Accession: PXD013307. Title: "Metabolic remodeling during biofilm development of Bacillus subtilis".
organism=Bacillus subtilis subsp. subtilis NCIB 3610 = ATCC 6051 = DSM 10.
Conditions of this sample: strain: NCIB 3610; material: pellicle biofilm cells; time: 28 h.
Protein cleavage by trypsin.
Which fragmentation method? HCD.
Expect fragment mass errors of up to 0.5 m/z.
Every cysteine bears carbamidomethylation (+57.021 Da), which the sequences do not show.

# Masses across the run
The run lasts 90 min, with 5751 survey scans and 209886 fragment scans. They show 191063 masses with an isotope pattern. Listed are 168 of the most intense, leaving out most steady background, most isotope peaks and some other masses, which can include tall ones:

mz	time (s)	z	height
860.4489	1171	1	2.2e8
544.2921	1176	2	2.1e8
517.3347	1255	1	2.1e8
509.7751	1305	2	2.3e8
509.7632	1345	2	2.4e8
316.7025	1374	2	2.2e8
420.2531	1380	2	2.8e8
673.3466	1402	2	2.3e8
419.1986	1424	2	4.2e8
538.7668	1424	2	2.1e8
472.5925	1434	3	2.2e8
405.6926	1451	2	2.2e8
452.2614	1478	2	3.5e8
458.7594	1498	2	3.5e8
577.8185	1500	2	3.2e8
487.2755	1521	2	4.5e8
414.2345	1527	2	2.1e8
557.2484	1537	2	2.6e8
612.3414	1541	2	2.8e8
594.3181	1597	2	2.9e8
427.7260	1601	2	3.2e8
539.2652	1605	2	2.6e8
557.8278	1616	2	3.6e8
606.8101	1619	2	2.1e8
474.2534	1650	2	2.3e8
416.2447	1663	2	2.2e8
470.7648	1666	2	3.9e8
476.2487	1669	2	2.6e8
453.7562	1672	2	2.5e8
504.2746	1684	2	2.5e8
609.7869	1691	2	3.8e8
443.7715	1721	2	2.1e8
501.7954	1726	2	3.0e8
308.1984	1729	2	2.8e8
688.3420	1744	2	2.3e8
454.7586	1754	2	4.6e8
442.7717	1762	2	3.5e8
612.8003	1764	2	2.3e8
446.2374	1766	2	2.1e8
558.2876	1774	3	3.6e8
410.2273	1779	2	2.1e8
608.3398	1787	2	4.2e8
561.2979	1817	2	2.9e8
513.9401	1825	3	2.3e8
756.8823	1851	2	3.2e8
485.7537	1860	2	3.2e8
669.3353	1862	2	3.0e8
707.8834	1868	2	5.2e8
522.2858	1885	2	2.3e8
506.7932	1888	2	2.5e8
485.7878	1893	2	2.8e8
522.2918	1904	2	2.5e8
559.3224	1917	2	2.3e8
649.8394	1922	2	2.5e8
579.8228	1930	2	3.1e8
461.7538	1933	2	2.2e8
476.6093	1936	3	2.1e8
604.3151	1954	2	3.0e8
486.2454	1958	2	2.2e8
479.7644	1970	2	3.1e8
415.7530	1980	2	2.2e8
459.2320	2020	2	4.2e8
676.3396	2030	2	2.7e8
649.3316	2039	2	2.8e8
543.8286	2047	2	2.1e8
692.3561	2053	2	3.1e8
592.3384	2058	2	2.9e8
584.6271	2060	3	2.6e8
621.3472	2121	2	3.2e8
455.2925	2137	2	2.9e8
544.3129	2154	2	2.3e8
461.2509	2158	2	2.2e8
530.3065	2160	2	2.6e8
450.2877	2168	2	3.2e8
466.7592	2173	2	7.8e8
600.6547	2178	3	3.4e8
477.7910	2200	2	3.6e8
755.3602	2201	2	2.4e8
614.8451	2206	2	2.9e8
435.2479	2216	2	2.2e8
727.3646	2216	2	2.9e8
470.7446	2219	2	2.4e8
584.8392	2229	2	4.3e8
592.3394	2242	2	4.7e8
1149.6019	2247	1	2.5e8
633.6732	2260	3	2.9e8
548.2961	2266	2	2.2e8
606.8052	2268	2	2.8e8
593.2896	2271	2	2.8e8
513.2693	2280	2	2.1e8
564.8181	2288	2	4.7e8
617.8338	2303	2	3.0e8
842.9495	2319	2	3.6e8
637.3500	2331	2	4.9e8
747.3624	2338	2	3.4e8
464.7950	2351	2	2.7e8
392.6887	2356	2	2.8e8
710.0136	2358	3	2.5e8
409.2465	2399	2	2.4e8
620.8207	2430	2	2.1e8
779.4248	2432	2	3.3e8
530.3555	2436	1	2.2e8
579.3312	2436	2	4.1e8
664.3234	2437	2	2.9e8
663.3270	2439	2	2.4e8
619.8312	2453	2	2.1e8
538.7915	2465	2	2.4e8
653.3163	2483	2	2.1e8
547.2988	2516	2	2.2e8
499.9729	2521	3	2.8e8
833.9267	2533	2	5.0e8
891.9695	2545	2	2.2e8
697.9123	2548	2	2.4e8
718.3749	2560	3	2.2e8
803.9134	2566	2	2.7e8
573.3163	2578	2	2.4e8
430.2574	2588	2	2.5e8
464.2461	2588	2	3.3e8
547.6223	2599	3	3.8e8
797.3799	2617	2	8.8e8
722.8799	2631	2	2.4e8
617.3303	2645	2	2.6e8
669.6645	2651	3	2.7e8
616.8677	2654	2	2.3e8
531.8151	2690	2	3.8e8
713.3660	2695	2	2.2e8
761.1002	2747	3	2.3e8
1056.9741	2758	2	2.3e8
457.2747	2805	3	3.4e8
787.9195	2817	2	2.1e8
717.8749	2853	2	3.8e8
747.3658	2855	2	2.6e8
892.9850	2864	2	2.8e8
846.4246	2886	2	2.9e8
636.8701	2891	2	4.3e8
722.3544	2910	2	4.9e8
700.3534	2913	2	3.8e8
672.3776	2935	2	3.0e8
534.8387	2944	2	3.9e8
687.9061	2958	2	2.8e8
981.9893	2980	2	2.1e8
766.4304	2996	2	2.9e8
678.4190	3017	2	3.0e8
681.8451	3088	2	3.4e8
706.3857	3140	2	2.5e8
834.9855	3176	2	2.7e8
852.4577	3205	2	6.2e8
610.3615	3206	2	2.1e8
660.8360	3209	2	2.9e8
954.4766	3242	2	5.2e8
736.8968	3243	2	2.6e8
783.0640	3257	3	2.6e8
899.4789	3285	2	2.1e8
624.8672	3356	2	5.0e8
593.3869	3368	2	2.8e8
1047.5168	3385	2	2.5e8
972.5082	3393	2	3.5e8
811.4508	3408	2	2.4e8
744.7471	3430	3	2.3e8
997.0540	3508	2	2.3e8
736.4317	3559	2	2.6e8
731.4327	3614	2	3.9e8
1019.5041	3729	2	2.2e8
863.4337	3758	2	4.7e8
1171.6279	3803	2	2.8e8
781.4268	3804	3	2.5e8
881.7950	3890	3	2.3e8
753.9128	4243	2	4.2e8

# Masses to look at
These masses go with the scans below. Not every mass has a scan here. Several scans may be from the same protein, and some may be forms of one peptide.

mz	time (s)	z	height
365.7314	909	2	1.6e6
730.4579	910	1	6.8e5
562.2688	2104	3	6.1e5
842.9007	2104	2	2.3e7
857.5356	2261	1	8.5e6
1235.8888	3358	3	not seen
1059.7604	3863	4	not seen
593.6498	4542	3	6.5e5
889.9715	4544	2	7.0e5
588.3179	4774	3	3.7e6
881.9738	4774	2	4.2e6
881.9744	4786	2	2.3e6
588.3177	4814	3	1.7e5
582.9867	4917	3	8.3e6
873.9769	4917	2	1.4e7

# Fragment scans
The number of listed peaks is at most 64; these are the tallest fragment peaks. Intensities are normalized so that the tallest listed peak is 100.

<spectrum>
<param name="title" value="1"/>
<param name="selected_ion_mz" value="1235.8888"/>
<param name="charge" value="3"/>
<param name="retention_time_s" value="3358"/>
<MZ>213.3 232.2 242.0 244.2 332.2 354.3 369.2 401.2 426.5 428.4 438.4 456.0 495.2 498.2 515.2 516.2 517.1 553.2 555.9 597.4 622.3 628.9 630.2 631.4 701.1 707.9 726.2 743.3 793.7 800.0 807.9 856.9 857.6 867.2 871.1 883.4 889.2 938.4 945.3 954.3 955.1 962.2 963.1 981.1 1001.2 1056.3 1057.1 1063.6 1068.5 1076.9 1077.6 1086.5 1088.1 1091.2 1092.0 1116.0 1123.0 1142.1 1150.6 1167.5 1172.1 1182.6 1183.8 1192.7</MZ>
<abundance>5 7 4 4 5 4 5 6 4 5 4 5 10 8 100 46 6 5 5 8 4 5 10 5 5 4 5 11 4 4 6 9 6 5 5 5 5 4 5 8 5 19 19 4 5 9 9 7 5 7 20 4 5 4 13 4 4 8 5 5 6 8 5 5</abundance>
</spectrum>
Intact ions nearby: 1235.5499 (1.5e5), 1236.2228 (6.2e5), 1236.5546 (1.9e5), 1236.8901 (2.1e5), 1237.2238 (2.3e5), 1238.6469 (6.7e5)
Assignment: unidentified

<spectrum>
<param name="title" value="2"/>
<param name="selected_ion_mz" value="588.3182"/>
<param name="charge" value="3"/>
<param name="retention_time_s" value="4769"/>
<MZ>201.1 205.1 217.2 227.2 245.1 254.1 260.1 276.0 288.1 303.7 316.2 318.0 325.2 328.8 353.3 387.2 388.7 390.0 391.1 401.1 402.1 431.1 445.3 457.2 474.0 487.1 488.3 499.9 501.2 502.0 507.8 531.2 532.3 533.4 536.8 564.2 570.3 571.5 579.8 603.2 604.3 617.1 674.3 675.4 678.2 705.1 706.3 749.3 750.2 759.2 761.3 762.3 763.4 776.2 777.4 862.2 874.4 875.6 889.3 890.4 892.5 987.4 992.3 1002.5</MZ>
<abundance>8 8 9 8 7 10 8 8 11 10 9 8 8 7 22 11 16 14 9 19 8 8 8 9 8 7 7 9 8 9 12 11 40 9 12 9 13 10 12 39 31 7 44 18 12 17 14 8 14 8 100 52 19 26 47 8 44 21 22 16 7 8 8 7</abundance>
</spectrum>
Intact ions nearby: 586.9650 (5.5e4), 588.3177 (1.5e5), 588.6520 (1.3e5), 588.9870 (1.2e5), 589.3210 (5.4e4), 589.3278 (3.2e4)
Assignment: GM(+15.99)ANPFAAILSAAMLLR - very high
Source protein: 3-isopropylmalate dehydrogenase (leuB, P05645)
Assignments: 201.1 [y3^2], 276.0 [b3], 288.1 [y2], 388.7 [b8^2], 390.0 [b4], 401.1 [y3], 445.3 [b9^2], 487.1 [b5], 532.3 [y4], 533.4 [y4 13C], 603.2 [y5], 617.1 [b6-17], 674.3 [y6], 675.4 [y6 13C], 705.1 [b7], 759.2 [b8-17], 761.3 [y7], 762.3 [y7 13C], 776.2 [b8], 874.4 [y8], 875.6 [y8 13C], 889.3 [b9], 987.4 [y9], 1002.5 [b10]

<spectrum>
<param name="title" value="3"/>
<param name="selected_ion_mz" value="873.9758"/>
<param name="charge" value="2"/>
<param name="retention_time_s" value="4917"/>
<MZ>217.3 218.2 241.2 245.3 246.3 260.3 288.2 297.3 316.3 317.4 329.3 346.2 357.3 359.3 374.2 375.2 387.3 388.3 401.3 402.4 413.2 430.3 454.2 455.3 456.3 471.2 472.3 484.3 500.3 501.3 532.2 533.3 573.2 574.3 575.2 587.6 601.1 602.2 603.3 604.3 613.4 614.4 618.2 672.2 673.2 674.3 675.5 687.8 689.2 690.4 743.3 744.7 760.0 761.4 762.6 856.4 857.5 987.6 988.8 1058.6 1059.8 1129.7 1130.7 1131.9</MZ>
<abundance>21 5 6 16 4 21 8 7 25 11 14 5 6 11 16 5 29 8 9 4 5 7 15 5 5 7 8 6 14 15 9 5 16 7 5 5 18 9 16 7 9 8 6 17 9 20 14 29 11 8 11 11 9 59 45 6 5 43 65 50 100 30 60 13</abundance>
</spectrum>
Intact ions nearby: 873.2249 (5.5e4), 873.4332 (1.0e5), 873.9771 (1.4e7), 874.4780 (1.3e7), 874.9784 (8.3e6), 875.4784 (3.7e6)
Compared with scan 2, this peptide measures about 16.00 Da lighter. Recurring here: that scan's y2, y3, y4, y5, y6, y7 and y9. Moved by the same mass: scan 2's b4 to 374.2, b5 to 471.2, b7 to 689.2.
Assignment: GMANPFAAILSAAMLLR - very high
Source protein: 3-isopropylmalate dehydrogenase (leuB, P05645)
Assignments: 288.2 [y2], 346.2 [a4], 374.2 [b4], 375.2 [b4 13C], 401.3 [y3], 454.2 [b5-17], 455.3 [b5-17 13C], 471.2 [b5], 532.2 [y4], 601.1 [b6-17], 602.2 [b6-17 13C], 603.3 [y5], 604.3 [y5 13C], 618.2 [b6], 672.2 [b7-17], 673.2 [b7-17 13C], 674.3 [y6], 689.2 [b7], 743.3 [b8-17], 761.4 [y7], 987.6 [y9], 1058.6 [y10], 1129.7 [y11]

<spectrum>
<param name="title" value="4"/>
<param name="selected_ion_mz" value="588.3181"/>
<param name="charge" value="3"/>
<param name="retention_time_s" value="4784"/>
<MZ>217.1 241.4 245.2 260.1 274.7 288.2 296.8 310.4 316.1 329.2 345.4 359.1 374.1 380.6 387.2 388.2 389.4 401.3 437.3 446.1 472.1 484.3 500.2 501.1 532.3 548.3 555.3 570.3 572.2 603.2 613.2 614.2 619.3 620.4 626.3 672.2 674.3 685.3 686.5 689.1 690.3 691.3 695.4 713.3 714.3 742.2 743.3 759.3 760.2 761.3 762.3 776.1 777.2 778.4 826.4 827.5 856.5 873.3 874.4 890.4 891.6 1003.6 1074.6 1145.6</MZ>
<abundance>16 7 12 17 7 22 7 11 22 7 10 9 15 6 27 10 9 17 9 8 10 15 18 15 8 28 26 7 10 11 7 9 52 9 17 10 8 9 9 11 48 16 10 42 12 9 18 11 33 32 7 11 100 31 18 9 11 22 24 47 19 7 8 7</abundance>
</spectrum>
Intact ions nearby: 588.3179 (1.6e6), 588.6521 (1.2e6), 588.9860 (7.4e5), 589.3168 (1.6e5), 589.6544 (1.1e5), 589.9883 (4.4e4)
Relative to scan 3, this peptide measures about 16.00 Da heavier. The peaks in common include scan 3's b4, b7, y2 and y3. Shifted by that mass: scan 3's y4 to 548.3, y5 to 619.3, y6 to 690.3, y7 to 777.2, y9 to 1003.6.
Assignment: GMANPFAAILSAAM(+15.99)LLR - very high
Source protein: 3-isopropylmalate dehydrogenase (leuB, P05645)
Assignments: 260.1 [b3], 274.7 [y4^2], 288.2 [y2], 374.1 [b4], 380.6 [b8^2], 401.3 [y3], 446.1 [y8^2], 548.3 [y4], 619.3 [y5], 620.4 [y5 13C], 672.2 [b7-17 or y6-18], 689.1 [b7], 690.3 [y6], 691.3 [y6 13C], 695.4 [y13^2], 742.2 [b8-18], 759.3 [y7-18], 760.2 [b8], 777.2 [y7], 778.4 [y7 13C], 873.3 [b9], 890.4 [y8], 1003.6 [y9], 1074.6 [y10], 1145.6 [y11]

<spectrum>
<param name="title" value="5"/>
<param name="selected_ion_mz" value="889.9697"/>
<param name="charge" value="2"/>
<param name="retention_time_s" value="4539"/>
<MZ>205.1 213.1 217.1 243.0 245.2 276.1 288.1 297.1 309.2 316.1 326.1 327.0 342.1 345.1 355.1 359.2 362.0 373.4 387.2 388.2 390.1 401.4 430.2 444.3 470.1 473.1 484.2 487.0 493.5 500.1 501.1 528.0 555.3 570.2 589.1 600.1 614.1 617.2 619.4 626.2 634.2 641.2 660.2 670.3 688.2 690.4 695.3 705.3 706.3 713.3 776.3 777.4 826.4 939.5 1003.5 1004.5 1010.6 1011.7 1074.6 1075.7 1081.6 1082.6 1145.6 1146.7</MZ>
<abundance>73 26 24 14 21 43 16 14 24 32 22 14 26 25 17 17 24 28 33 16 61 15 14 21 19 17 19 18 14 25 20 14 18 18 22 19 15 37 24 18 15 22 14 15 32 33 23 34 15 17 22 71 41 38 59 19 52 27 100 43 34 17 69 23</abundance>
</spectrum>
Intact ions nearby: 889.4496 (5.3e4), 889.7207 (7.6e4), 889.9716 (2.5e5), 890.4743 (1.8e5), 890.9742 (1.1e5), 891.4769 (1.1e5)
Against scan 2, the neutral mass is about 15.99 Da heavier. The peaks in common include that scan's b3, b4, b5, b7, b8, y2 and y3. Moved by the same mass: scan 2's y5 to 619.4, y6 to 690.4, y7 to 777.4, y9 to 1003.5.
Assignment: GM(+15.99)ANPFAAILSAAM(+15.99)LLR - very high
Source protein: 3-isopropylmalate dehydrogenase (leuB, P05645)
Assignments: 205.1 [b2], 276.1 [b3], 288.1 [y2], 390.1 [b4], 401.4 [y3], 470.1 [b5-17], 487.0 [b5], 617.2 [b6-17], 619.4 [y5], 634.2 [b6], 688.2 [b7-17], 690.4 [y6], 705.3 [b7], 706.3 [b7 13C], 776.3 [b8], 777.4 [y7], 1003.5 [y9], 1004.5 [y9 13C], 1074.6 [y10], 1075.7 [y10 13C], 1145.6 [y11], 1146.7 [y11 13C]

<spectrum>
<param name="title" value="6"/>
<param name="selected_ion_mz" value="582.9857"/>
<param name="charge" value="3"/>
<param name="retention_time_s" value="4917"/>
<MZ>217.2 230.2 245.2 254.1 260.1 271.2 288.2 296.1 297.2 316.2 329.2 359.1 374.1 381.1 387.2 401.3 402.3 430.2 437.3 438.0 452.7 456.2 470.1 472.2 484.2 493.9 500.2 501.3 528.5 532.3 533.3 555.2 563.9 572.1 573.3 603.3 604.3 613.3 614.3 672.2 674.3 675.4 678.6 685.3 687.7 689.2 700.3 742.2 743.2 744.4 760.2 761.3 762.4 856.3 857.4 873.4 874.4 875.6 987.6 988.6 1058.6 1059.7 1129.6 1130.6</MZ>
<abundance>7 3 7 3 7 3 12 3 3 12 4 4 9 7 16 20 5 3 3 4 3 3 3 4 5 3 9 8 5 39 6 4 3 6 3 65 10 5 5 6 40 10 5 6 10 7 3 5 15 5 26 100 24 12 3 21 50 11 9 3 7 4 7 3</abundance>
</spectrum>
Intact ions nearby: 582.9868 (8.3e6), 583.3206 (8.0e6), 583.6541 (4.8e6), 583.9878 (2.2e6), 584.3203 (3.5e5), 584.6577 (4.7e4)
The same neutral mass as scan 3, in a different charge state and at about the same time. Recurring here: that scan's y3, y4, y5, y6, y7, y9, y10 and y11.
Assignment: GMANPFAAILSAAMLLR - very high
Source protein: 3-isopropylmalate dehydrogenase (leuB, P05645)
Assignments: 260.1 [b3], 288.2 [y2], 374.1 [b4], 401.3 [y3], 402.3 [y3 13C], 437.3 [b9^2], 493.9 [b10^2], 532.3 [y4], 533.3 [y4 13C], 603.3 [y5], 604.3 [y5 13C], 674.3 [y6], 675.4 [y6 13C], 687.7 [y13^2], 689.2 [b7], 742.2 [b8-18], 743.2 [b8-17 or y7-18], 760.2 [b8], 761.3 [y7], 762.4 [y7 13C], 856.3 [b9-17 or y8-18], 873.4 [b9], 874.4 [y8], 875.6 [y8 13C], 987.6 [y9], 988.6 [y9 13C], 1058.6 [y10], 1059.7 [y10 13C], 1129.6 [y11], 1130.6 [y11 13C]

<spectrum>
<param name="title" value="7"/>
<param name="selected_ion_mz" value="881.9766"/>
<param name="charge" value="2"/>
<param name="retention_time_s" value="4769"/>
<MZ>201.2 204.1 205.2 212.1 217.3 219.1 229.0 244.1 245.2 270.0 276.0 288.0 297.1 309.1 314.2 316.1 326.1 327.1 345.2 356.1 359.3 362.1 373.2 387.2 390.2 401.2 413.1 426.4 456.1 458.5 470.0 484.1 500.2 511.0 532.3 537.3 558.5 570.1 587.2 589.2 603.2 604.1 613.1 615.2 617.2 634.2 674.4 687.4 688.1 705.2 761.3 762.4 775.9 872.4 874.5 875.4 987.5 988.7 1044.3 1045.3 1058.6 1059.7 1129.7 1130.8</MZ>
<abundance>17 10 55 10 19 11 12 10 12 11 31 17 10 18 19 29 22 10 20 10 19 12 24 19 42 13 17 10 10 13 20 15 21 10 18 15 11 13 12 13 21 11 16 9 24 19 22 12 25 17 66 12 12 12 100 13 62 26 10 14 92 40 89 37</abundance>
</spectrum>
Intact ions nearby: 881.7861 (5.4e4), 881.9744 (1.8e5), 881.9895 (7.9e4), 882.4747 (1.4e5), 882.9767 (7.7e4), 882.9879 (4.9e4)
The same neutral mass as scan 2, in a different charge state and at about the same time. Recurring here: that scan's y2, y3, y4, y5, y6, y7, y8 and y9.
Assignment: GM(+15.99)ANPFAAILSAAMLLR - very high
Source protein: 3-isopropylmalate dehydrogenase (leuB, P05645)
Assignments: 205.2 [b2], 276.0 [b3], 288.0 [y2], 362.1 [a4], 373.2 [b4-17], 390.2 [b4], 401.2 [y3], 470.0 [b5-17], 532.3 [y4], 603.2 [y5], 617.2 [b6-17], 634.2 [b6], 674.4 [y6], 687.4 [b7-18 or y13^2], 688.1 [b7-17], 705.2 [b7], 761.3 [y7], 762.4 [y7 13C], 872.4 [b9-17], 874.5 [y8], 875.4 [y8 13C], 987.5 [y9], 988.7 [y9 13C], 1058.6 [y10], 1059.7 [y10 13C], 1129.7 [y11], 1130.8 [y11 13C]

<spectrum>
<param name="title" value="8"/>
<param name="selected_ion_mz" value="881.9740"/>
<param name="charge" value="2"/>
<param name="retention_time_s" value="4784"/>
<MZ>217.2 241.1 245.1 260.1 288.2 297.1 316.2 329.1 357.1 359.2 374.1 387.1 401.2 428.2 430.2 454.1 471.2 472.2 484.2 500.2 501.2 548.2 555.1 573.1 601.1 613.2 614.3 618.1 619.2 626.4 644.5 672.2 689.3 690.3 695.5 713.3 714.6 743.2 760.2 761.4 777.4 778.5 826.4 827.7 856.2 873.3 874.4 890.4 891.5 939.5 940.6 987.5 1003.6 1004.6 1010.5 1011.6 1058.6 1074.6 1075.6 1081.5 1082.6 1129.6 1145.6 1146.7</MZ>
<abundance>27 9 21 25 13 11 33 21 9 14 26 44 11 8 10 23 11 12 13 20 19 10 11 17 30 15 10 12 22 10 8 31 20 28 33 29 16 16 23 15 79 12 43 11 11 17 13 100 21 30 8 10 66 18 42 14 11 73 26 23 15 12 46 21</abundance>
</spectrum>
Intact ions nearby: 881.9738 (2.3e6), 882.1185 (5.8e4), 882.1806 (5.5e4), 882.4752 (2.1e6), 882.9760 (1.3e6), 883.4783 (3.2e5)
The same neutral mass as scan 4, at another charge and at about the same time. Recurring here: scan 4's y5, y6, y7, y8, y9, y10, y11 and y13^2.
Assignment: GMANPFAAILSAAM(+15.99)LLR - very high
Source protein: 3-isopropylmalate dehydrogenase (leuB, P05645)
Assignments: 260.1 [b3], 288.2 [y2], 357.1 [b4-17], 374.1 [b4], 401.2 [y3], 454.1 [b5-17], 471.2 [b5], 548.2 [y4], 601.1 [b6-17], 618.1 [b6], 619.2 [y5], 672.2 [b7-17 or y6-18], 689.3 [b7], 690.3 [y6], 695.5 [y13^2], 760.2 [b8], 777.4 [y7], 778.5 [y7 13C], 873.3 [b9], 890.4 [y8], 891.5 [y8 13C], 1003.6 [y9], 1004.6 [y9 13C], 1074.6 [y10], 1075.6 [y10 13C], 1145.6 [y11], 1146.7 [y11 13C]

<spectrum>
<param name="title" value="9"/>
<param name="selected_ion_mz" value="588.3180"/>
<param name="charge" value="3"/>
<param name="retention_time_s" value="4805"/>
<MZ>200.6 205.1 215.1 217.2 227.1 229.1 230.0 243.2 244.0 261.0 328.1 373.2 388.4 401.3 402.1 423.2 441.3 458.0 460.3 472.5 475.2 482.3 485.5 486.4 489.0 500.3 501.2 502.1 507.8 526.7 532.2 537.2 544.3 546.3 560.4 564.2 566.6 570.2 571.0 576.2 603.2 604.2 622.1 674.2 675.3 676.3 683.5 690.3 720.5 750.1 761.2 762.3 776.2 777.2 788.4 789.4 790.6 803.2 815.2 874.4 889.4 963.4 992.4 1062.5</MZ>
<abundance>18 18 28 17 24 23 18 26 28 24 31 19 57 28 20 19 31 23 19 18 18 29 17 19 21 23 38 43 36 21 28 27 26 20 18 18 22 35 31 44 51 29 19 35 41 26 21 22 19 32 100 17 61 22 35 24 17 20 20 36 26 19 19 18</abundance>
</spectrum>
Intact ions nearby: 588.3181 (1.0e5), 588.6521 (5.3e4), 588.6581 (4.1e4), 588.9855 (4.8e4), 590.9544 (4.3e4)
Same precursor as scan 2. Shared peaks include scan 2's b8^2, b9, y3, y4, y5, y6, y7 and y8.
Assignment: GM(+15.99)ANPFAAILSAAMLLR - very high
Source protein: 3-isopropylmalate dehydrogenase (leuB, P05645)
Assignments: 205.1 [b2], 388.4 [b8^2], 401.3 [y3], 502.1 [b10^2], 532.2 [y4], 603.2 [y5], 674.2 [y6], 761.2 [y7], 762.3 [y7 13C], 776.2 [b8], 777.2 [b8 13C], 874.4 [y8], 889.4 [b9]

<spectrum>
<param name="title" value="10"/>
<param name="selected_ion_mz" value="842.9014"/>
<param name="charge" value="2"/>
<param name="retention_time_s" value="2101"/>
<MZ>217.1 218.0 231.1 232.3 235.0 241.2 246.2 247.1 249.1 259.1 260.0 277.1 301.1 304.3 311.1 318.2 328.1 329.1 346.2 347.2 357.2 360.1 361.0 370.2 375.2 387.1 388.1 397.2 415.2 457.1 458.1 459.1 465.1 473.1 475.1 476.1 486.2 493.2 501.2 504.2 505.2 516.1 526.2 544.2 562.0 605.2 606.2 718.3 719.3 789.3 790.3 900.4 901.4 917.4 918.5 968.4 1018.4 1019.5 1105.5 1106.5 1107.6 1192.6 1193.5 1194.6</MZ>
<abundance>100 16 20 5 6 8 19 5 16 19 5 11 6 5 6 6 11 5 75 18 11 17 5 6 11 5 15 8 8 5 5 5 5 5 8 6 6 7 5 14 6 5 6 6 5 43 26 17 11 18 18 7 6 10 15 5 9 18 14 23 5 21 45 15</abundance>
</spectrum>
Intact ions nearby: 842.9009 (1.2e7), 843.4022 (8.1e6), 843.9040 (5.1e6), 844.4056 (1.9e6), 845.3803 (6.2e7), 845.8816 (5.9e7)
Assignment: SEEFSSTQAITEEVK - very high
Source protein: 3-isopropylmalate dehydrogenase (leuB, P05645)
Assignments: 217.1 [b2], 246.2 [y2], 318.2 [a3], 328.1 [b3-18], 346.2 [b3], 357.2 [y3-18], 375.2 [y3], 475.1 [b4-18], 486.2 [y4-18], 493.2 [b4], 504.2 [y4], 505.2 [y4 13C], 562.0 [b5-18], 605.2 [y5], 718.3 [y6], 789.3 [y7], 790.3 [y14-18^2], 900.4 [y8-17], 917.4 [y8], 1018.4 [y9], 1105.5 [y10], 1192.6 [y11]

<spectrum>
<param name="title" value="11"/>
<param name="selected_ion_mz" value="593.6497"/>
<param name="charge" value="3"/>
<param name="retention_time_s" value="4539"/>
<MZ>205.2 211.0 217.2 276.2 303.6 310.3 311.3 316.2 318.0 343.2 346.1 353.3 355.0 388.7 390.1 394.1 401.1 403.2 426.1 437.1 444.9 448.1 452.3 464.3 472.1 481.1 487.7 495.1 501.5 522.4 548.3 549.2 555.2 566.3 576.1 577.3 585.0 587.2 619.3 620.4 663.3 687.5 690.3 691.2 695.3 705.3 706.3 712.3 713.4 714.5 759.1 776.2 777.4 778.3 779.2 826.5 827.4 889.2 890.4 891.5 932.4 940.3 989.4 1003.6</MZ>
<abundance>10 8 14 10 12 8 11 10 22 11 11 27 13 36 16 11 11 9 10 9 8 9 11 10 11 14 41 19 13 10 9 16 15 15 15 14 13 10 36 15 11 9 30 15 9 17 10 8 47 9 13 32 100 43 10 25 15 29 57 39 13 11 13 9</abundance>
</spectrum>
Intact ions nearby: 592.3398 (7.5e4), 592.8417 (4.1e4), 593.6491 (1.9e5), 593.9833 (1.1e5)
Same neutral mass as scan 5, in a different charge state and at about the same time. Shared peaks include scan 5's b4, b7, b8, y3, y5, y6 and y7.
Assignment: GM(+15.99)ANPFAAILSAAM(+15.99)LLR - very high
Source protein: 3-isopropylmalate dehydrogenase (leuB, P05645)
Assignments: 310.3 [y5^2], 388.7 [b8^2], 390.1 [b4], 401.1 [y3], 548.3 [y4], 619.3 [y5], 620.4 [y5 13C], 690.3 [y6], 691.2 [y6 13C], 695.3 [y13^2], 705.3 [b7], 706.3 [b7 13C], 776.2 [b8], 777.4 [y7], 778.3 [y7 13C], 890.4 [y8], 891.5 [y8 13C]

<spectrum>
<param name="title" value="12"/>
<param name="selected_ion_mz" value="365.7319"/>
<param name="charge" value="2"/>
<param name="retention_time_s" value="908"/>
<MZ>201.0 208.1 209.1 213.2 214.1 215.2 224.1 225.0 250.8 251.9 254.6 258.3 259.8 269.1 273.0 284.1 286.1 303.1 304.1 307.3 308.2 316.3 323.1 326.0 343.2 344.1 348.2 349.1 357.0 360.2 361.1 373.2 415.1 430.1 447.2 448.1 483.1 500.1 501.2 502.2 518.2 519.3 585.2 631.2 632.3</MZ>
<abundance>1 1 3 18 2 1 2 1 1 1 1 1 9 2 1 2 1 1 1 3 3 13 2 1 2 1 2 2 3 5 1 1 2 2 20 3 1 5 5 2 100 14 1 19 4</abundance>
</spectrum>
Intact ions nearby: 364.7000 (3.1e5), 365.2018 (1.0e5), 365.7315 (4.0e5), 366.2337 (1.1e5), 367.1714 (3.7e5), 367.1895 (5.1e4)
Assignment: VLASGKR - very high
Source protein: 3-isopropylmalate dehydrogenase (leuB, P05645)
Assignments: 213.2 [b2], 224.1 [y4^2], 259.8 [y5^2], 284.1 [b3], 316.3 [y6^2], 360.2 [y3], 361.1 [y3 13C], 447.2 [y4], 448.1 [y4 13C], 501.2 [y5-17], 502.2 [y5-17 13C], 518.2 [y5], 519.3 [y5 13C], 631.2 [y6], 632.3 [y6 13C]

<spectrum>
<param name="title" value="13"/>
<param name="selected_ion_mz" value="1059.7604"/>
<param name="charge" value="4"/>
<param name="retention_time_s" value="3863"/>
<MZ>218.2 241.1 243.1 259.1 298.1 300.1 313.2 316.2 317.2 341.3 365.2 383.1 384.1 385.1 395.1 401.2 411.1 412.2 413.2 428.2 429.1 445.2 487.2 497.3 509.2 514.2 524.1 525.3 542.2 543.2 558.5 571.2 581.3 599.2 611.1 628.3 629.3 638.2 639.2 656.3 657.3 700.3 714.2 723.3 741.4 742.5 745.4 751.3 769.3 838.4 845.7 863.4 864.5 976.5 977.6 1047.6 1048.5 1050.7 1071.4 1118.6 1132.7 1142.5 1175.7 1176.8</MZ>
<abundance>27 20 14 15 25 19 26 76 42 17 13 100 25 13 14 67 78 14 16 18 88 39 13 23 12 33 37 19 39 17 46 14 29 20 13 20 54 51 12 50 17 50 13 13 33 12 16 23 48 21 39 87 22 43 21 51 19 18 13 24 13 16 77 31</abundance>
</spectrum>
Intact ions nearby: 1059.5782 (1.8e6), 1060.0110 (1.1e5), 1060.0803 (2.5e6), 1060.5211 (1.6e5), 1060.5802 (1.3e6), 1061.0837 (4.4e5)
Assignment: unassigned

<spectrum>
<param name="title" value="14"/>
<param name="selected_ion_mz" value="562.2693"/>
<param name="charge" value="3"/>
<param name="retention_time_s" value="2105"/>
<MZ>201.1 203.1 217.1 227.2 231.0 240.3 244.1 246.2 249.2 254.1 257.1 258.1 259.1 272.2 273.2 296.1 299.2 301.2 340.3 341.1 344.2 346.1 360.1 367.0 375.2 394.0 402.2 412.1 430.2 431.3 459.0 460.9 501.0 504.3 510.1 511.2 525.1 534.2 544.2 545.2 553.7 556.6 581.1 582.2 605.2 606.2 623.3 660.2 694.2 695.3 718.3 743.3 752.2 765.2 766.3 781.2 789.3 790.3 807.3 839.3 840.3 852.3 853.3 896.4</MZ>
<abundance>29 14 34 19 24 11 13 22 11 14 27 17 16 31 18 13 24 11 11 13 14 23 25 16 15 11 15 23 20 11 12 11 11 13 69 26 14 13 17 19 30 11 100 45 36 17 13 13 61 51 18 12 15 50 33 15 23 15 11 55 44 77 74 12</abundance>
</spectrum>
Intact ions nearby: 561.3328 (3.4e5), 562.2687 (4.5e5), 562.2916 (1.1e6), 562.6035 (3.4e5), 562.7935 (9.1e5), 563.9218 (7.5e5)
The same neutral mass as scan 10, at another charge and at about the same time. The peaks in common include that scan's b2, b3, y2, y3, y4, y5 and y6.
Assignment: SEEFSSTQAITEEVK - very high
Source protein: 3-isopropylmalate dehydrogenase (leuB, P05645)
Assignments: 217.1 [b2], 246.2 [y2], 346.1 [b3], 375.2 [y3], 504.3 [y4], 510.1 [y9^2], 553.7 [y10^2], 556.6 [parent-18^3], 605.2 [y5], 606.2 [y5 13C], 718.3 [y6], 896.4 [b8]

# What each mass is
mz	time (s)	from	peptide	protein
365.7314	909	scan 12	VLASGKR	leuB
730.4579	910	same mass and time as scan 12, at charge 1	VLASGKR	leuB
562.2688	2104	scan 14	SEEFSSTQAITEEVK	leuB
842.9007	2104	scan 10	SEEFSSTQAITEEVK	leuB
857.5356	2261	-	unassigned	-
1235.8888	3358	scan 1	unassigned	-
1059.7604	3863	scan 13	unassigned	-
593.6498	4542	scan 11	GM(+15.99)ANPFAAILSAAM(+15.99)LLR	leuB
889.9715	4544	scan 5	GM(+15.99)ANPFAAILSAAM(+15.99)LLR	leuB
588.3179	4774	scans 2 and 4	GMANPFAAILSAAM(+15.99)LLR	leuB
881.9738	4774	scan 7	GM(+15.99)ANPFAAILSAAMLLR	leuB
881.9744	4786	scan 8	GMANPFAAILSAAM(+15.99)LLR	leuB
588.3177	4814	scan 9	GM(+15.99)ANPFAAILSAAMLLR	leuB
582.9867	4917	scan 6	GMANPFAAILSAAMLLR	leuB
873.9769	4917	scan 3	GMANPFAAILSAAMLLR	leuB

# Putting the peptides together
- Scans 2, 3, 4, 5, 6, 7, 8, 9, 10, 11, 12 and 14: 3 peptides of 3-isopropylmalate dehydrogenase (leuB, P05645). These scans cover residues 291-307, 326-332 and 339-353 of its 365 residues.